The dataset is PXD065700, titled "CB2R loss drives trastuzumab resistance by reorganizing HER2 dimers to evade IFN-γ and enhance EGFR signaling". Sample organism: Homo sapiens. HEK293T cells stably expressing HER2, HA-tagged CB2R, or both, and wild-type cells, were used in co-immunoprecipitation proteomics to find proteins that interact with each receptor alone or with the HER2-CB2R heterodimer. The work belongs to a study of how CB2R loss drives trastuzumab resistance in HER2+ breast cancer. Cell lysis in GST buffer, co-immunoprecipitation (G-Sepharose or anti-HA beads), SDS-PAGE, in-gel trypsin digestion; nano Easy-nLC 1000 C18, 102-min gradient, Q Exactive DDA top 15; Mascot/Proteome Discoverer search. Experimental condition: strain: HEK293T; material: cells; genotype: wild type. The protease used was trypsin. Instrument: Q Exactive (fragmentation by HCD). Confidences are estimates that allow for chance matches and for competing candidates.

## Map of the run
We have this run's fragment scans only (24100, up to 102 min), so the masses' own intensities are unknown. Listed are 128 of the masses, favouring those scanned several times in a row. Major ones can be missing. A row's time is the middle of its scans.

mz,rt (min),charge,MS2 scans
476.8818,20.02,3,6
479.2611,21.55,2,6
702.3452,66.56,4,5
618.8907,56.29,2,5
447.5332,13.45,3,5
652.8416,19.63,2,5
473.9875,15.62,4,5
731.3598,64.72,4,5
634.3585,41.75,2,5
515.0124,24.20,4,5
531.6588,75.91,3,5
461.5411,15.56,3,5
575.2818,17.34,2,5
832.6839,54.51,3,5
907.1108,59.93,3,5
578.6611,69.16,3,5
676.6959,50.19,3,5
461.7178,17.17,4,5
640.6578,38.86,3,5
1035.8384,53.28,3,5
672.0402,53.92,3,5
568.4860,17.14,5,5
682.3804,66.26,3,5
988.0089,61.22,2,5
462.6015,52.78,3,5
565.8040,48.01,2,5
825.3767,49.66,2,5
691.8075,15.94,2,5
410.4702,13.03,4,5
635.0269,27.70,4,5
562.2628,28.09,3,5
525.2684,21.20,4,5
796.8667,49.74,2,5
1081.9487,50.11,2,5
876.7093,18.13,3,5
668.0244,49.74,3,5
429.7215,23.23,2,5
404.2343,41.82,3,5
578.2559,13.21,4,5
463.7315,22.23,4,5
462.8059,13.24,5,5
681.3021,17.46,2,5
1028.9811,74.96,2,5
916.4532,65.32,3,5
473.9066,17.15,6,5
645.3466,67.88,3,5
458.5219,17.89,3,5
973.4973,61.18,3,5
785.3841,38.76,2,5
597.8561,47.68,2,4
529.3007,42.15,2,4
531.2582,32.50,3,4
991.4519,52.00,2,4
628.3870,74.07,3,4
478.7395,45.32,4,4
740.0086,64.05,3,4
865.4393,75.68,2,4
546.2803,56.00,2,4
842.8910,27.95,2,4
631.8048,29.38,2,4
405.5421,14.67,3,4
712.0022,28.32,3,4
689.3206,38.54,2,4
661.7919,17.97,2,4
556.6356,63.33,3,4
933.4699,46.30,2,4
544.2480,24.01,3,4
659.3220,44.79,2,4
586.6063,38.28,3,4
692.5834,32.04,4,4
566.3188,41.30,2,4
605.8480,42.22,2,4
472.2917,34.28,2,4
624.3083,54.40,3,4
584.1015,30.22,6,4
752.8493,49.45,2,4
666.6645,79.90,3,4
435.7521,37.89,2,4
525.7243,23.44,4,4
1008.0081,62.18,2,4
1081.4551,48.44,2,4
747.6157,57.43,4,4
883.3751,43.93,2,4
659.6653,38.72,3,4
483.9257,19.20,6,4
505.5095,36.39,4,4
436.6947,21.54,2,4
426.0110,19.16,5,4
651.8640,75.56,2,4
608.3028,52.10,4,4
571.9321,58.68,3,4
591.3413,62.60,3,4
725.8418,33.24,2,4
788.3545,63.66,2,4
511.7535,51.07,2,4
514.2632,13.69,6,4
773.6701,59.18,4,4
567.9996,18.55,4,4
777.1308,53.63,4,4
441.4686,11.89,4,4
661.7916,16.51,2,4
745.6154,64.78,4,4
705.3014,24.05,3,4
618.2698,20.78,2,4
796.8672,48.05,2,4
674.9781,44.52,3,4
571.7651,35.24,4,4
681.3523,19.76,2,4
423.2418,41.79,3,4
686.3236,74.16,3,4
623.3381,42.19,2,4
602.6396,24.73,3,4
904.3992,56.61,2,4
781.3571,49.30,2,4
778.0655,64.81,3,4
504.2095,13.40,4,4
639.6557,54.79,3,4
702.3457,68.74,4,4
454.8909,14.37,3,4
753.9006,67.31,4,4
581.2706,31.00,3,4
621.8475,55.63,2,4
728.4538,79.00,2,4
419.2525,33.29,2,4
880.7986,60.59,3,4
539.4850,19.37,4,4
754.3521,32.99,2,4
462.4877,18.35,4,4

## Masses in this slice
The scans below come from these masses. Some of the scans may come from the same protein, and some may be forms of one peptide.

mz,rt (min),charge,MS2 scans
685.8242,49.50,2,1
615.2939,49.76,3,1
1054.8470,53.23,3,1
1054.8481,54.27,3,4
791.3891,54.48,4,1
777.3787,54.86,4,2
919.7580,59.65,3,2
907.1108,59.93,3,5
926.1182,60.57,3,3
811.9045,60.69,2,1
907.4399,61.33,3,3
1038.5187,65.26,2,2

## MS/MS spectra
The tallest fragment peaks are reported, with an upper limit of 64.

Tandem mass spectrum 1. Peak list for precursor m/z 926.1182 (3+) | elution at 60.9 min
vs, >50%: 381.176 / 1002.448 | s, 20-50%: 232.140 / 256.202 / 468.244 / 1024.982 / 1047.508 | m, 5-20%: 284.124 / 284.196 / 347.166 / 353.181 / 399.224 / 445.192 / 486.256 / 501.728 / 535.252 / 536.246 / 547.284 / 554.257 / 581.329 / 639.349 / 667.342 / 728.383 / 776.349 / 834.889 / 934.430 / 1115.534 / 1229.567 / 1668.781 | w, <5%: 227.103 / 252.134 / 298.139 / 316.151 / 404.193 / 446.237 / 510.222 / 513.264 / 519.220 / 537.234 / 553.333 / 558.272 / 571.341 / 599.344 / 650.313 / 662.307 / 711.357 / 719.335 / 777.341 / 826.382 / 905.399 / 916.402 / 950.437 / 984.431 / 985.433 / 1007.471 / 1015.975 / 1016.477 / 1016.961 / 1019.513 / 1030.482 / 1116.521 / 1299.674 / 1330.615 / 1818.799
Interpretation: [+57.0215]-LLDSLEPPGEPGPSTNIPENDTVDGR
Conf.: 0.75
Protein: Protein TFG (TFG, Q92734), if the peptide is right
Peaks accounted for:
  232.140 y2
  347.166 y3
  446.237 y4
  547.284 y5
  662.307 y6
  776.349 y7
  905.399 y8
  1002.448 y9
  501.728 y9^2
  1115.534 y10
  558.272 y10^2
  1229.567 y11
  1330.615 y12
  1668.781 y16
  834.889 y16^2
  1024.982 y20^2
  284.196 b2
  399.224 b3
  486.256 b4
  599.344 b5
  728.383 b6
  984.431 y9-H2O
  985.433 y9-NH3
  826.382 y16-NH3^2
  1015.975 y20-H2O^2
  1016.477 y20-NH3^2
  468.244 b4-H2O
  581.329 b5-H2O
  256.202 a2
  571.341 a5
  227.103 int. EP
  252.134 int. PPG
  284.124 int. PGE
  298.139 int. LDS-H2O
  316.151 int. LDS
  381.176 int. EPPG
  445.192 int. DSLE
  513.264 int. PSTNI
  535.252 int. PPGEPG
  554.257 int. PGPSTN

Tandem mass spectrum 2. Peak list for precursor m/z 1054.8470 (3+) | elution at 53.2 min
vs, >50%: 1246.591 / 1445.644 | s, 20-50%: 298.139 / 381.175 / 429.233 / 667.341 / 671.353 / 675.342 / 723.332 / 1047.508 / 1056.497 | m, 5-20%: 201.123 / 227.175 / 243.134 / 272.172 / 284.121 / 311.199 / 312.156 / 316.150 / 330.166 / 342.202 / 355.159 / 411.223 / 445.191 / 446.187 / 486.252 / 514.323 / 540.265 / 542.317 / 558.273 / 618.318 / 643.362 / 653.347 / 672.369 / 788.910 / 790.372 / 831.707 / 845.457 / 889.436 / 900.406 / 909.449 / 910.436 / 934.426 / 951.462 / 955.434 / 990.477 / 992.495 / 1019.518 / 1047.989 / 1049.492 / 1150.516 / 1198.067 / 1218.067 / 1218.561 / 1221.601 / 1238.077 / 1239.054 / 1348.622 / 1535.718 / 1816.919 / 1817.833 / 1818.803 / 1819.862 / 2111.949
Interpretation: LLDSLEPPGEPGPSTNIPENDTVDGREE[+57.0215]K
Conf.: 0.40
Alternatives: LLDSLEPPGEPGPSTNIPENDTVDGRE[+57.0215]EK (confidence 0.30)
Protein: Protein TFG (TFG, Q92734), if the peptide is right
Fragments explained for the first candidate:
  618.318 y4
  675.342 y5
  790.372 y6
  889.436 y7
  990.477 y8
  1348.622 y11
  1445.644 y12
  723.332 y12^2
  2111.949 y19
  1056.497 y19^2
  1198.067 y22^2
  1246.591 y23^2
  227.175 b2
  342.202 b3
  429.233 b4
  542.317 b5
  671.353 b6
  316.150 y2-NH3
  445.191 y3-NH3
  1047.508 y19-H2O^2
  1047.989 y19-NH3^2
  1238.077 y23-NH3^2
  411.223 b4-H2O
  653.347 b6-H2O
  514.323 a5
  643.362 a6
  201.123 int. SL
  243.134 int. LE
  284.121 int. PGE
  312.156 int. SLE-H2O
  330.166 int. SLE
  381.175 int. EPPG

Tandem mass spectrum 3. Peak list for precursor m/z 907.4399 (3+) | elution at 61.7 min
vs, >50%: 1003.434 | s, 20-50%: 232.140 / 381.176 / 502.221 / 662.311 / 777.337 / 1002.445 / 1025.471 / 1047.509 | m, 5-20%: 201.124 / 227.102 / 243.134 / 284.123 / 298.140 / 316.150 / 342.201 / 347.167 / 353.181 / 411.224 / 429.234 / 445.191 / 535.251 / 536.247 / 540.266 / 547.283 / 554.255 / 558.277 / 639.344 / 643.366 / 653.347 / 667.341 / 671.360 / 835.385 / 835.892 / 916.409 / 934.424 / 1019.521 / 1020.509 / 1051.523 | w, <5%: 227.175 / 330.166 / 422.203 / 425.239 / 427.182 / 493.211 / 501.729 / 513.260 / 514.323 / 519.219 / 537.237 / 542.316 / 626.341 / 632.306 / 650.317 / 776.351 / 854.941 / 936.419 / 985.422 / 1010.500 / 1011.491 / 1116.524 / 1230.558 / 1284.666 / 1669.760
Interpretation: LLDSLEPPGEPGPSTNIPEN[+0.9840]DTVDGR
Conf.: 0.95
Protein: Protein TFG (TFG, Q92734)
Peaks accounted for:
  232.140 y2
  347.167 y3
  547.283 y5
  662.311 y6
  777.337 y7
  1003.434 y9
  502.221 y9^2
  1116.524 y10
  1230.558 y11
  1669.760 y16
  835.385 y16^2
  1025.471 y20^2
  227.175 b2
  342.201 b3
  429.234 b4
  542.316 b5
  671.360 b6
  1051.523 b10
  985.422 y9-H2O
  493.211 y9-H2O^2
  411.224 b4-H2O
  653.347 b6-H2O
  514.323 a5
  643.366 a6
  201.124 int. SL
  227.102 int. EP
  243.134 int. LE
  284.123 int. PGE
  298.140 int. LDS-H2O
  316.150 int. LDS
  330.166 int. SLE
  381.176 int. EPPG
  445.191 int. DSLE
  535.251 int. PPGEPG
  554.255 int. PGPSTN
  835.892 y16^2+i

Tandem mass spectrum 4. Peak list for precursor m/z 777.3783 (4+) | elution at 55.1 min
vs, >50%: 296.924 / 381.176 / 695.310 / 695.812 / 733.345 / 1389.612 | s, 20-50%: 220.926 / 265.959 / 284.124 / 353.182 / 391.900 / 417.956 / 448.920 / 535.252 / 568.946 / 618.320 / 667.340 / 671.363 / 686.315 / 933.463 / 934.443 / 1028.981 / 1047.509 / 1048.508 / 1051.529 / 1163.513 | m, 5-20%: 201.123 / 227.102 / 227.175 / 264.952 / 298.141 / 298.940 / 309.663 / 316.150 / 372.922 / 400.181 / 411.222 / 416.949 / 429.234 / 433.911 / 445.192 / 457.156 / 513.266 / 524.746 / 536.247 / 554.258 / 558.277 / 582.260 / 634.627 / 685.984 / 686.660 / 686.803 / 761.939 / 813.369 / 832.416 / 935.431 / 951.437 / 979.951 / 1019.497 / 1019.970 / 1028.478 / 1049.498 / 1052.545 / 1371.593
Compared with scan 3, the neutral mass is about 386.19 Da heavier. Shared peaks include that scan's b2, b4, b6 and b10. Shifted by that mass: that scan's y2 to 618.320 (y5 here), y3 to 733.345 (y6 here), y5 to 933.463 (y8 here), y7 to 1163.513 (y10 here), y9 to 1389.612 (y12 here).
Interpretation: LLDSLEPPGEPGPSTNIPEN[+0.9840]DTVDGREEK
Conf.: 0.90
Protein: Protein TFG (TFG, Q92734)
Peaks accounted for:
  618.320 y5
  309.663 y5^2
  733.345 y6
  832.416 y7
  933.463 y8
  524.746 y9^2
  1163.513 y10
  582.260 y10^2
  1389.612 y12
  695.310 y12^2
  951.437 y17^2
  634.627 y17^3
  979.951 y18^2
  1028.478 y19^2
  685.984 y19^3
  227.175 b2
  429.234 b4
  671.363 b6
  1051.529 b10
  1371.593 y12-H2O
  686.803 y12-NH3^2
  1019.970 y19-NH3^2
  411.222 b4-H2O
  284.124 int. PGE
  298.141 int. LDS-H2O
  316.150 int. LDS
  381.176 int. EPPG
  400.181 int. PSTN
  445.192 int. DSLE
  457.156 int. PEN[+0.9840]D
  513.266 int. PSTNI
  535.252 int. PPGEPG
  554.258 int. PGPSTN
  686.315 y19^3+i
  695.812 y12^2+i
  1028.981 y19^2+i

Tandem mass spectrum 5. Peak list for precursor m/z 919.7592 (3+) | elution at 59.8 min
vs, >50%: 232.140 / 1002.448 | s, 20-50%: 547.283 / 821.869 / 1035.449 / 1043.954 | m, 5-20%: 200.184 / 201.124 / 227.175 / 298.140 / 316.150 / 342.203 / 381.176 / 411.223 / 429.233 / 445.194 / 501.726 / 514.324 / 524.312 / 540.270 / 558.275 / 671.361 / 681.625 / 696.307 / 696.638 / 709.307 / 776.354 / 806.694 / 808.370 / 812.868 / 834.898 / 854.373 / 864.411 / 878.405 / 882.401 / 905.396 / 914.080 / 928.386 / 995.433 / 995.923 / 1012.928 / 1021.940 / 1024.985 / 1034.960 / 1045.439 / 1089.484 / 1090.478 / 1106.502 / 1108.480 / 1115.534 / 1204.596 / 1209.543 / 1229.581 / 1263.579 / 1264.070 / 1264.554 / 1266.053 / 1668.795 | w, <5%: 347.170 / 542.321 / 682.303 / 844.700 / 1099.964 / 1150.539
Compared with scan 3, this peptide measures about 36.96 Da heavier. Shared peaks include scan 3's b2, b3, b4, b5, b6, y2, y3 and y5. Moved by the same mass, divided by the ion's charge: scan 3's y20^2 to 1043.954.
Interpretation: LLDSLEPPGEPGPSTNIPENDTVDGR, carrying a calcium ion in place of two protons (+37.947 Da) at an undetermined site
Conf.: 0.90
Protein: Protein TFG (TFG, Q92734)
Peaks accounted for:
  232.140 y2
  347.170 y3
  547.283 y5
  776.354 y7
  905.396 y8
  1002.448 y9
  501.726 y9^2
  1115.534 y10
  558.275 y10^2
  1229.581 y11
  1668.795 y16
  834.898 y16^2
  995.433 y19^2
  1043.954 y20^2
  1108.480 y21^2
  1266.053 y24^2
  227.175 b2
  342.203 b3
  429.233 b4
  542.321 b5
  671.361 b6
  1089.484 b10
  1034.960 y20-H2O^2
  1035.449 y20-NH3^2
  1099.964 y21-NH3^2
  411.223 b4-H2O
  524.312 b5-H2O
  514.324 a5
  914.080 precursor-NH3^3
  201.124 int. SL
  298.140 int. LDS-H2O
  316.150 int. LDS
  381.176 int. EPPG
  445.194 int. DSLE
  1090.478 b10+i

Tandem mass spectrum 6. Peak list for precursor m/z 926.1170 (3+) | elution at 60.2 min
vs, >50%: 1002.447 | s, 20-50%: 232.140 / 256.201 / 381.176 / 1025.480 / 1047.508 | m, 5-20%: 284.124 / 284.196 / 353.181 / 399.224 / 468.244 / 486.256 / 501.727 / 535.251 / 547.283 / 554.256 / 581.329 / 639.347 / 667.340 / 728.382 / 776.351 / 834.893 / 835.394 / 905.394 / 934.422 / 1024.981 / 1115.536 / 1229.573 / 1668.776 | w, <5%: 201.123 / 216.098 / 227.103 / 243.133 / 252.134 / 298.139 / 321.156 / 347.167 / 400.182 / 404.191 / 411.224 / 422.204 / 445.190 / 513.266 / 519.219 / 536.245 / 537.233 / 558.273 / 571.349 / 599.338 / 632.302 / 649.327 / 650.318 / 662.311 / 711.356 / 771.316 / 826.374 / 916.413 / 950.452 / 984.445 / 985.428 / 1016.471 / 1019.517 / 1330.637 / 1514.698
Compared with scan 5, this peptide measures about 19.07 Da heavier. Recurring here: that scan's y8, y9, y9^2, y10, y10^2, y11, y16 and y16^2.
Interpretation: [+57.0215]-LLDSLEPPGEPGPSTNIPENDTVDGR
Conf.: 0.75
Protein: Protein TFG (TFG, Q92734), if the peptide is right
Peaks accounted for:
  232.140 y2
  347.167 y3
  547.283 y5
  662.311 y6
  776.351 y7
  905.394 y8
  1002.447 y9
  501.727 y9^2
  1115.536 y10
  558.273 y10^2
  1229.573 y11
  1514.698 y14
  1668.776 y16
  834.893 y16^2
  1024.981 y20^2
  284.196 b2
  399.224 b3
  486.256 b4
  599.338 b5
  728.382 b6
  984.445 y9-H2O
  985.428 y9-NH3
  826.374 y16-NH3^2
  1016.471 y20-NH3^2
  468.244 b4-H2O
  581.329 b5-H2O
  256.201 a2
  201.123 int. SL
  216.098 int. TN
  227.103 int. EP
  243.133 int. LE
  252.134 int. PPG
  284.124 int. PGE
  381.176 int. EPPG
  400.182 int. PSTN
  445.190 int. DSLE
  513.266 int. PSTNI
  535.251 int. PPGEPG
  554.256 int. PGPSTN
  835.394 y16^2+i
  1025.480 y20^2+i

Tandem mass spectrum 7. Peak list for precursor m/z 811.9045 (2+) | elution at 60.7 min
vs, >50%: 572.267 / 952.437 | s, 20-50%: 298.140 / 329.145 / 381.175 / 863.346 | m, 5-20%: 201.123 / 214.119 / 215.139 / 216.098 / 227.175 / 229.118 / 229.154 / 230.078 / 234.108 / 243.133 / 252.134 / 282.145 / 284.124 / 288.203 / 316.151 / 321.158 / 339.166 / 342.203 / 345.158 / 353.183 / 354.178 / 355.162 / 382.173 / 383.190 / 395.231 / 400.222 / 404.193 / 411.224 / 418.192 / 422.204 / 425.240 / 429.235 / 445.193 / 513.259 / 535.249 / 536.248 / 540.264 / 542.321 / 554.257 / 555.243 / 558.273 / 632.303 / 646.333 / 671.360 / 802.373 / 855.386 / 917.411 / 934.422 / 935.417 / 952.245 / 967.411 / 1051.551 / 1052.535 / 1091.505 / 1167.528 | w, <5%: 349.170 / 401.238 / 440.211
Relative to scan 3, the neutral mass is about 1097.50 Da lighter. Shared peaks include scan 3's b2, b3, b4, b5 and b6. Moved by the same mass: scan 3's y16 to 572.267 (y6 here).
Interpretation: LLDSLEPPGEPGPSTN
Conf.: 0.99
Protein: Protein TFG (TFG, Q92734)
Peaks accounted for:
  234.108 y2
  418.192 y4
  572.267 y6
  855.386 y9
  952.437 y10
  227.175 b2
  342.203 b3
  429.235 b4
  542.321 b5
  671.360 b6
  216.098 y2-H2O
  554.257 y6-H2O
  555.243 y6-NH3
  934.422 y10-H2O
  935.417 y10-NH3
  411.224 b4-H2O
  401.238 a4
  201.123 int. SL
  215.139 int. LE-CO
  229.118 int. LD
  243.133 int. LE
  252.134 int. PPG
  284.124 int. PGE
  298.140 int. LDS-H2O
  316.151 int. LDS
  339.166 int. PGPS
  381.175 int. EPPG
  440.211 int. PGPST
  445.193 int. DSLE
  535.249 int. PPGEPG

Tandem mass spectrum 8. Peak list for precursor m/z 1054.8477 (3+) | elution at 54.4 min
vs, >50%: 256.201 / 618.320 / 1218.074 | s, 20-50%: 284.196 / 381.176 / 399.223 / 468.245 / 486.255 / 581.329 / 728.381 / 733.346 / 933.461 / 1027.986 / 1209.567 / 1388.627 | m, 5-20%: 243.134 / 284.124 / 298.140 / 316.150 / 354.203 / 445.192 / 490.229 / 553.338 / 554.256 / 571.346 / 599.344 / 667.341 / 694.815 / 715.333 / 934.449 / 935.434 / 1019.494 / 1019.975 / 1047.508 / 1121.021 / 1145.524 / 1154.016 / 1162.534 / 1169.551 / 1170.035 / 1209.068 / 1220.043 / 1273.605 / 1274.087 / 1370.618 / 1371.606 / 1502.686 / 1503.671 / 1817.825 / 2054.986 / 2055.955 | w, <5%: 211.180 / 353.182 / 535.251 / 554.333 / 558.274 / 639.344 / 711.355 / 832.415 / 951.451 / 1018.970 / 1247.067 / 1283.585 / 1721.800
Relative to scan 4, this peptide measures about 56.04 Da heavier. Recurring here: scan 4's y5, y6, y7 and y8.
Interpretation: [+57.0215]-LLDSLEPPGEPGPSTNIPENDTVDGREEK
Conf.: 0.75
Protein: Protein TFG (TFG, Q92734), if the peptide is right
Peaks accounted for:
  618.320 y5
  733.346 y6
  832.415 y7
  933.461 y8
  1162.534 y10
  1388.627 y12
  694.815 y12^2
  1027.986 y19^2
  1121.021 y21^2
  1169.551 y22^2
  1218.074 y23^2
  284.196 b2
  399.223 b3
  486.255 b4
  599.344 b5
  728.381 b6
  715.333 y6-H2O
  1370.618 y12-H2O
  1371.606 y12-NH3
  1018.970 y19-H2O^2
  1209.068 y23-H2O^2
  1209.567 y23-NH3^2
  1274.087 y24-NH3^2
  468.245 b4-H2O
  581.329 b5-H2O
  256.201 a2
  571.346 a5
  243.134 int. LE
  284.124 int. PGE
  298.140 int. LDS-H2O
  316.150 int. LDS
  381.176 int. EPPG
  445.192 int. DSLE
  535.251 int. PPGEPG
  554.256 int. PGPSTN

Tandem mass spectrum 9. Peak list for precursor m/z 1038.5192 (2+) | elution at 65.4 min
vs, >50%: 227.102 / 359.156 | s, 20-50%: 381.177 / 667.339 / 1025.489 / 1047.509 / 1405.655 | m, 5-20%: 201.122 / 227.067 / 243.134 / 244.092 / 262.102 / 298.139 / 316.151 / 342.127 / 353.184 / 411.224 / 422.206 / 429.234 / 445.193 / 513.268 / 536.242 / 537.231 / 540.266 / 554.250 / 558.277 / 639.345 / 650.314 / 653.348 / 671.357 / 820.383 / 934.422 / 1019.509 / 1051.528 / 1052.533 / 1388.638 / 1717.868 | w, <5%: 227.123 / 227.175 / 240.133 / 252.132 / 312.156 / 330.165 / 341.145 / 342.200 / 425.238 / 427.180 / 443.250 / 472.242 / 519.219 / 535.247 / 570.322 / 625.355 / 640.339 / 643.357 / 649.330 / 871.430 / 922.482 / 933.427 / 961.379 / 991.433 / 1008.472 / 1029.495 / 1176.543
Compared with scan 7, this peptide measures about 453.23 Da heavier. Shared peaks include that scan's b2, b3, b4 and b6. Moved by the same mass: scan 7's y6 to 1025.489 (y10 here), y10 to 1405.655 (y14 here).
Interpretation: LLDSLEPPGEPGPSTNIPEN
Conf.: 0.80
Alternatives: LLDSELPPGEPGPSTNIPEN (confidence 0.20)
Protein: Protein TFG (TFG, Q92734), if the peptide is right
Fragments explained for the first candidate:
  262.102 y2
  359.156 y3
  472.242 y4
  1025.489 y10
  1405.655 y14
  227.175 b2
  342.200 b3
  429.234 b4
  671.357 b6
  922.482 b9
  1051.528 b10
  1717.868 b17
  244.092 y2-H2O
  341.145 y3-H2O
  342.127 y3-NH3
  1008.472 y10-NH3
  1388.638 y14-NH3
  411.224 b4-H2O
  653.348 b6-H2O
  1029.495 precursor-H2O^2
  201.122 int. SL
  227.102 int. EP
  243.134 int. LE
  252.132 int. PPG
  298.139 int. LDS-H2O
  312.156 int. SLE-H2O
  316.151 int. LDS
  330.165 int. SLE
  381.177 int. EPPG
  445.193 int. DSLE
  513.268 int. PSTNI
  535.247 int. PPGEPG
  1052.533 b10+i

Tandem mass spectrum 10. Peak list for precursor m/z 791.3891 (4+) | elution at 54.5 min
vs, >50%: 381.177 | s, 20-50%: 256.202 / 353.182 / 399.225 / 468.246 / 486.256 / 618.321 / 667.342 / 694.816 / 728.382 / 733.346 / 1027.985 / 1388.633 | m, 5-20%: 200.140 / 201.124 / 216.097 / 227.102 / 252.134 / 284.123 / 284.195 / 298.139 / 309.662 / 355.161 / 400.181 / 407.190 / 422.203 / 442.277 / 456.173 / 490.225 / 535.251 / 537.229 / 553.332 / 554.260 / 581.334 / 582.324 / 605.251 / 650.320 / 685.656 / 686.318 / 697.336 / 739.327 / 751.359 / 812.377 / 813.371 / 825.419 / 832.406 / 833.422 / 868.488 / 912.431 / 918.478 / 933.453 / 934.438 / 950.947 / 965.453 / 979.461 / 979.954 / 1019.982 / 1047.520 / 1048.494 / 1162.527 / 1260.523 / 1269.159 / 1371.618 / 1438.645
Relative to scan 4, the neutral mass is about 56.04 Da heavier. Recurring here: that scan's y5, y5^2, y6, y7 and y8. Shifted by that mass, divided by the ion's charge: that scan's y17^2 to 979.461 (y18^2 here).
Interpretation: [+57.0215]-LLDSLEPPGEPGPSTNIPENDTVDGREEK
Conf.: 0.70
Protein: Protein TFG (TFG, Q92734), if the peptide is right
Peaks accounted for:
  618.321 y5
  309.662 y5^2
  733.346 y6
  832.406 y7
  933.453 y8
  1048.494 y9
  1162.527 y10
  1388.633 y12
  694.816 y12^2
  751.359 y13^2
  950.947 y17^2
  979.461 y18^2
  1027.985 y19^2
  685.656 y19^3
  812.377 y23^3
  284.195 b2
  399.225 b3
  486.256 b4
  728.382 b6
  825.419 b7
  1371.618 y12-NH3
  686.318 y12-NH3^2
  468.246 b4-H2O
  581.334 b5-H2O
  256.202 a2
  201.124 int. SL
  216.097 int. TN
  227.102 int. EP
  252.134 int. PPG
  284.123 int. PGE
  381.177 int. EPPG
  400.181 int. PSTN
  456.173 int. PEND
  535.251 int. PPGEPG
  554.260 int. PGPSTN

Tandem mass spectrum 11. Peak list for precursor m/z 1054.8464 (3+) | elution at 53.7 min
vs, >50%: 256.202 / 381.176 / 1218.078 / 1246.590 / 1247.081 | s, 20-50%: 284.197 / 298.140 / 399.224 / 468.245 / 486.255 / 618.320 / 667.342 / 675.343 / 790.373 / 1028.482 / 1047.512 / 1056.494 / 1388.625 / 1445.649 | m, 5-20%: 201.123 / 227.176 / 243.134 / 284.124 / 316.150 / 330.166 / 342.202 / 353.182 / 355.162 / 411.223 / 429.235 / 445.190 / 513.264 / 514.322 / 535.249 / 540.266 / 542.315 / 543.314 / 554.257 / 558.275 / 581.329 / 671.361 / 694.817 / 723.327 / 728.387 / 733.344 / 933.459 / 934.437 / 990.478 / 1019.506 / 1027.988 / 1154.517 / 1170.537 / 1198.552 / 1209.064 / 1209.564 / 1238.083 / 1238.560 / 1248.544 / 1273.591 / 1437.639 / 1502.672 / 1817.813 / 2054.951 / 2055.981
Interpretation: LLDSLEPPGEPGPSTNIPE[+57.0215]NDTVDGREEK
Conf.: 0.05
Alternatives: LLDSLEPPGEPGPSTNIPENDTVDGREE[+57.0215]K (confidence 0.05); LLDSLEPPGEPGPSTNIPEND[+57.0215]TVDGREEK (confidence 0.05); LLDSLEPPGEPGPSTNIPENDTVDGRE[+57.0215]EK (confidence 0.05)
Protein: Protein TFG (TFG, Q92734), if the peptide is right
Fragments explained for the first candidate:
  618.320 y5
  733.344 y6
  933.459 y8
  1445.649 y12
  723.327 y12^2
  1056.494 y19^2
  1246.590 y23^2
  227.176 b2
  342.202 b3
  429.235 b4
  542.315 b5
  671.361 b6
  411.223 b4-H2O
  514.322 a5
  284.124 int. PGE
  298.140 int. LDS-H2O
  316.150 int. LDS
  330.166 int. SLE
  381.176 int. EPPG
  445.190 int. DSLE
  513.264 int. PSTNI
  535.249 int. PPGEPG
  554.257 int. PGPSTN
  1247.081 y23^2+i

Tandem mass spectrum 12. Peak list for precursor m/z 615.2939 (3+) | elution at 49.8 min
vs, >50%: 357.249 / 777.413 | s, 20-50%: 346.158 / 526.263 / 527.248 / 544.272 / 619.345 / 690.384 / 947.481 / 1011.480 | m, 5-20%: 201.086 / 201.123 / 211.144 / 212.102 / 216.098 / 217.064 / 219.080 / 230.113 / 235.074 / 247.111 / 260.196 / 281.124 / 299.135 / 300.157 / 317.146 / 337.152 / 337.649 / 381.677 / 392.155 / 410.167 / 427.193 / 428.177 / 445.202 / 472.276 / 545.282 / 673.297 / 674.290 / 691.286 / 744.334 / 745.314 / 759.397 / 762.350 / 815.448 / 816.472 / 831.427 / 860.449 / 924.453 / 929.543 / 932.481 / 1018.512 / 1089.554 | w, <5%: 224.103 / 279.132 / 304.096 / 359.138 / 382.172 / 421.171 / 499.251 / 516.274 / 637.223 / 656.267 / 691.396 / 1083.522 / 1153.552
Interpretation: QSTQVM[+15.9949]AASM[+15.9949]SAFDPLK
Conf.: 0.99
Protein: Protein TFG (TFG, Q92734)
Peaks accounted for:
  260.196 y2
  357.249 y3
  472.276 y4
  619.345 y5
  690.384 y6
  777.413 y7
  924.453 y8
  1011.480 y9
  1153.552 y11
  216.098 b2
  317.146 b3
  445.202 b4
  544.272 b5
  762.350 b7
  759.397 y7-H2O
  860.449 y8-CH4SO
  947.481 y9-CH4SO
  1089.554 y11-CH4SO
  299.135 b3-H2O
  427.193 b4-H2O
  428.177 b4-NH3
  526.263 b5-H2O
  527.248 b5-NH3
  673.297 b6-H2O
  744.334 b7-H2O
  745.314 b7-NH3
  516.274 a5
  211.144 int. PL
  212.102 int. TQ-H2O
  217.064 int. SM[+15.9949]-H2O
  219.080 int. M[+15.9949]A
  230.113 int. TQ
  235.074 int. SM[+15.9949]
  247.111 int. VM[+15.9949]
  421.171 int. SAFD

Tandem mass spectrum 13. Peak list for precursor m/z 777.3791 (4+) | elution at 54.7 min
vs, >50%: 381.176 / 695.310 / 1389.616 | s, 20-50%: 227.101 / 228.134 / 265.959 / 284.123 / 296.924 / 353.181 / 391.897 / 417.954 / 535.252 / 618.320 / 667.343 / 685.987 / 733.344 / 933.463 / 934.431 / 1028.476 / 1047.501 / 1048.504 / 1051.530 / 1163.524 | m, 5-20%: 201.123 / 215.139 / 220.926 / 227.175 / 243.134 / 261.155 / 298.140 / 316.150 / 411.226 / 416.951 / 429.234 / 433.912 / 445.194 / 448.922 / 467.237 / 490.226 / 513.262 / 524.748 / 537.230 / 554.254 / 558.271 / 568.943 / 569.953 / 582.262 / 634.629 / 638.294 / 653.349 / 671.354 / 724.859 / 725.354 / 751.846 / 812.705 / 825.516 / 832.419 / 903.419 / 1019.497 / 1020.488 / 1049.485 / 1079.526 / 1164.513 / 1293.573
Same precursor as scan 4 and at about the same time. Shared peaks include scan 4's y9^2, y10, y10^2, y12, y12^2, y17^3, y19^2 and y19^3.
Interpretation: LLDSLEPPGEPGPSTNIPEN[+0.9840]DTVDGREEK
Conf.: 0.90
Protein: Protein TFG (TFG, Q92734)
Peaks accounted for:
  618.320 y5
  733.344 y6
  832.419 y7
  933.463 y8
  467.237 y8^2
  524.748 y9^2
  1163.524 y10
  582.262 y10^2
  1389.616 y12
  695.310 y12^2
  751.846 y13^2
  634.629 y17^3
  1028.476 y19^2
  685.987 y19^3
  812.705 y23^3
  227.175 b2
  429.234 b4
  671.354 b6
  1051.530 b10
  411.226 b4-H2O
  653.349 b6-H2O
  201.123 int. SL
  215.139 int. LE-CO
  227.101 int. EP
  228.134 int. NI
  243.134 int. LE
  284.123 int. PGE
  298.140 int. LDS-H2O
  316.150 int. LDS
  381.176 int. EPPG
  445.194 int. DSLE
  535.252 int. PPGEPG
  554.254 int. PGPSTN

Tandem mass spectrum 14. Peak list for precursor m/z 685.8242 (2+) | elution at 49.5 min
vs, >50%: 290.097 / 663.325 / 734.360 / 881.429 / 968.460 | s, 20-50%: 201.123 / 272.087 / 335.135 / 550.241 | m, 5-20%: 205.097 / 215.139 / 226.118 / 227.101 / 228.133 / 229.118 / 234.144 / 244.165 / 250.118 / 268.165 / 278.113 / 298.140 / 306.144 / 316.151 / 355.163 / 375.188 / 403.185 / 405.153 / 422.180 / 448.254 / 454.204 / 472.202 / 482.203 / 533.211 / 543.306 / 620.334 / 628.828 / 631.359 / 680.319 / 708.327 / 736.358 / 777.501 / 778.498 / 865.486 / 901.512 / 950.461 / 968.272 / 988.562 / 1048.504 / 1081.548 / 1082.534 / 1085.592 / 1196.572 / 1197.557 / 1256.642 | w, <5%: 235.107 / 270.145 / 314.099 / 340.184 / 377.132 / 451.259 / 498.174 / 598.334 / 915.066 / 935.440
Interpretation: SSDLSFAIQC[+57.0215]SR
Conf.: 0.99
Protein: Protein TFG (TFG, Q92734)
Peaks accounted for:
  422.180 y3
  550.241 y4
  663.325 y5
  734.360 y6
  881.429 y7
  968.460 y8
  1081.548 y9
  1196.572 y10
  290.097 b3
  403.185 b4
  708.327 b7
  405.153 y3-NH3
  533.211 y4-NH3
  950.461 y8-H2O
  272.087 b3-H2O
  472.202 b5-H2O
  375.188 a4
  201.123 int. LS
  229.118 int. DL
  235.107 int. SF
  298.140 int. SDL-H2O
  306.144 int. SFA
  316.151 int. SDL

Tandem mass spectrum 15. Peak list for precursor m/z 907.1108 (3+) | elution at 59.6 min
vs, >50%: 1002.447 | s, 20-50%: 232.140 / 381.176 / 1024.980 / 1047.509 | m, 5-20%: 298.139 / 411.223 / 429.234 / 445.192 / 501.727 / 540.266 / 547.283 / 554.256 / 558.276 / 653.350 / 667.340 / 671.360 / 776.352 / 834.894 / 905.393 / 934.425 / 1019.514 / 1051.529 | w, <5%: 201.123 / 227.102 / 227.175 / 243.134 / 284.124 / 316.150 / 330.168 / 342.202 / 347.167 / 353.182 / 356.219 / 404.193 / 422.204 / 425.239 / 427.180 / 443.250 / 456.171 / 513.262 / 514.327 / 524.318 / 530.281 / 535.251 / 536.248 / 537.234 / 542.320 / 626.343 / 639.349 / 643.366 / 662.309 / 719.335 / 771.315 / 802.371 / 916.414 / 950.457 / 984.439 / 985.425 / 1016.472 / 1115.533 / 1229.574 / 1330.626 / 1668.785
Compared with scan 3, this peptide measures about 0.99 Da lighter. Shared peaks include that scan's b4, b5, b6, b10, y2, y3, y5 and y6. Moved by the same mass, divided by the ion's charge: that scan's y7 to 776.352, y9 to 1002.447, y9^2 to 501.727, y10 to 1115.533, y11 to 1229.574.
Interpretation: LLDSLEPPGEPGPSTNIPENDTVDGR
Conf.: 0.99
Protein: Protein TFG (TFG, Q92734)
Peaks accounted for:
  232.140 y2
  347.167 y3
  547.283 y5
  662.309 y6
  776.352 y7
  905.393 y8
  1002.447 y9
  501.727 y9^2
  1115.533 y10
  1229.574 y11
  1330.626 y12
  1668.785 y16
  834.894 y16^2
  1024.980 y20^2
  227.175 b2
  342.202 b3
  429.234 b4
  542.320 b5
  671.360 b6
  1051.529 b10
  984.439 y9-H2O
  985.425 y9-NH3
  1016.472 y20-NH3^2
  411.223 b4-H2O
  653.350 b6-H2O
  643.366 a6
  201.123 int. SL
  227.102 int. EP
  243.134 int. LE
  284.124 int. PGE
  298.139 int. LDS-H2O
  316.150 int. LDS
  330.168 int. SLE
  381.176 int. EPPG
  445.192 int. DSLE
  456.171 int. PEND
  535.251 int. PPGEPG
  554.256 int. PGPSTN

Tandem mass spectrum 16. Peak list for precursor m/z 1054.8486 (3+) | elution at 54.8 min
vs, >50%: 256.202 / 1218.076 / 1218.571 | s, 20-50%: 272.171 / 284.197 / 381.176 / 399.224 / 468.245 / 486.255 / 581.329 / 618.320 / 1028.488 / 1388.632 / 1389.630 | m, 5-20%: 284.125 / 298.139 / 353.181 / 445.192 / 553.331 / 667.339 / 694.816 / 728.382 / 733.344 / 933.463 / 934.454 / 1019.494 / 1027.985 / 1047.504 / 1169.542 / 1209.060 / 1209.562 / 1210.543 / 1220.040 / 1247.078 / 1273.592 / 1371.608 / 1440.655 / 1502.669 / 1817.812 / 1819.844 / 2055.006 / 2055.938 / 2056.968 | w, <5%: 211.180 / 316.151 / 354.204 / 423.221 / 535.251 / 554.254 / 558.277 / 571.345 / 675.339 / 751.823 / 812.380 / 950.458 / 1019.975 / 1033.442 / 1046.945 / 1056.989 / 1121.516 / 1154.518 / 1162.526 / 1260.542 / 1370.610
Interpretation: [+57.0215]-LLDSLEPPGEPGPSTNIPENDTVDGREEK
Conf.: 0.40
Protein: Protein TFG (TFG, Q92734), if the peptide is right
Peaks accounted for:
  618.320 y5
  733.344 y6
  933.463 y8
  1162.526 y10
  1388.632 y12
  694.816 y12^2
  1027.985 y19^2
  1169.542 y22^2
  1218.076 y23^2
  284.197 b2
  399.224 b3
  486.255 b4
  728.382 b6
  1370.610 y12-H2O
  1371.608 y12-NH3
  1209.060 y23-H2O^2
  1209.562 y23-NH3^2
  1273.592 y24-H2O^2
  468.245 b4-H2O
  581.329 b5-H2O
  256.202 a2
  284.125 int. PGE
  298.139 int. LDS-H2O
  316.151 int. LDS
  381.176 int. EPPG
  445.192 int. DSLE
  535.251 int. PPGEPG
  554.254 int. PGPSTN
  1028.488 y19^2+i
  1218.571 y23^2+i
  1389.630 y12+i

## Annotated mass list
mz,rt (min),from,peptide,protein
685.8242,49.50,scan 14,SSDLSFAIQC[+57.0215]SR,TFG
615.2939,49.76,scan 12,QSTQVM[+15.9949]AASM[+15.9949]SAFDPLK,TFG
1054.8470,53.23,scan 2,LLDSLEPPGEPGPSTNIPENDTVDGREE[+57.0215]K (only a guess),"TFG, if the peptide is right"
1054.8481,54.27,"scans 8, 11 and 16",[+57.0215]-LLDSLEPPGEPGPSTNIPENDTVDGREEK (uncertain),"TFG, if the peptide is right"
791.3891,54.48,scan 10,[+57.0215]-LLDSLEPPGEPGPSTNIPENDTVDGREEK (uncertain),"TFG, if the peptide is right"
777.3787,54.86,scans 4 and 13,LLDSLEPPGEPGPSTNIPEN[+0.9840]DTVDGREEK,TFG
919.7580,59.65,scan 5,LLDSLEPPGEPGPSTNIPENDTVDGR with a calcium ion in place of two protons (+37.947 Da) (unlocalised),TFG
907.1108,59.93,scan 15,LLDSLEPPGEPGPSTNIPENDTVDGR,TFG
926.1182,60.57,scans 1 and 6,[+57.0215]-LLDSLEPPGEPGPSTNIPENDTVDGR (uncertain),"TFG, if the peptide is right"
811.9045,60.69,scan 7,LLDSLEPPGEPGPSTN,TFG
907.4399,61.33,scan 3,LLDSLEPPGEPGPSTNIPEN[+0.9840]DTVDGR,TFG
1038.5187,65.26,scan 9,LLDSLEPPGEPGPSTNIPEN (uncertain),"TFG, if the peptide is right"

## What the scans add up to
- Scans 3, 4, 5, 7, 12, 13, 14 and 15: 5 peptides of Protein TFG (TFG, Q92734). These scans cover residues 71-82, 119-147 and 156-172 of its 400 residues. Scans 1, 2, 6, 8, 9, 10, 11 and 16 may belong here too.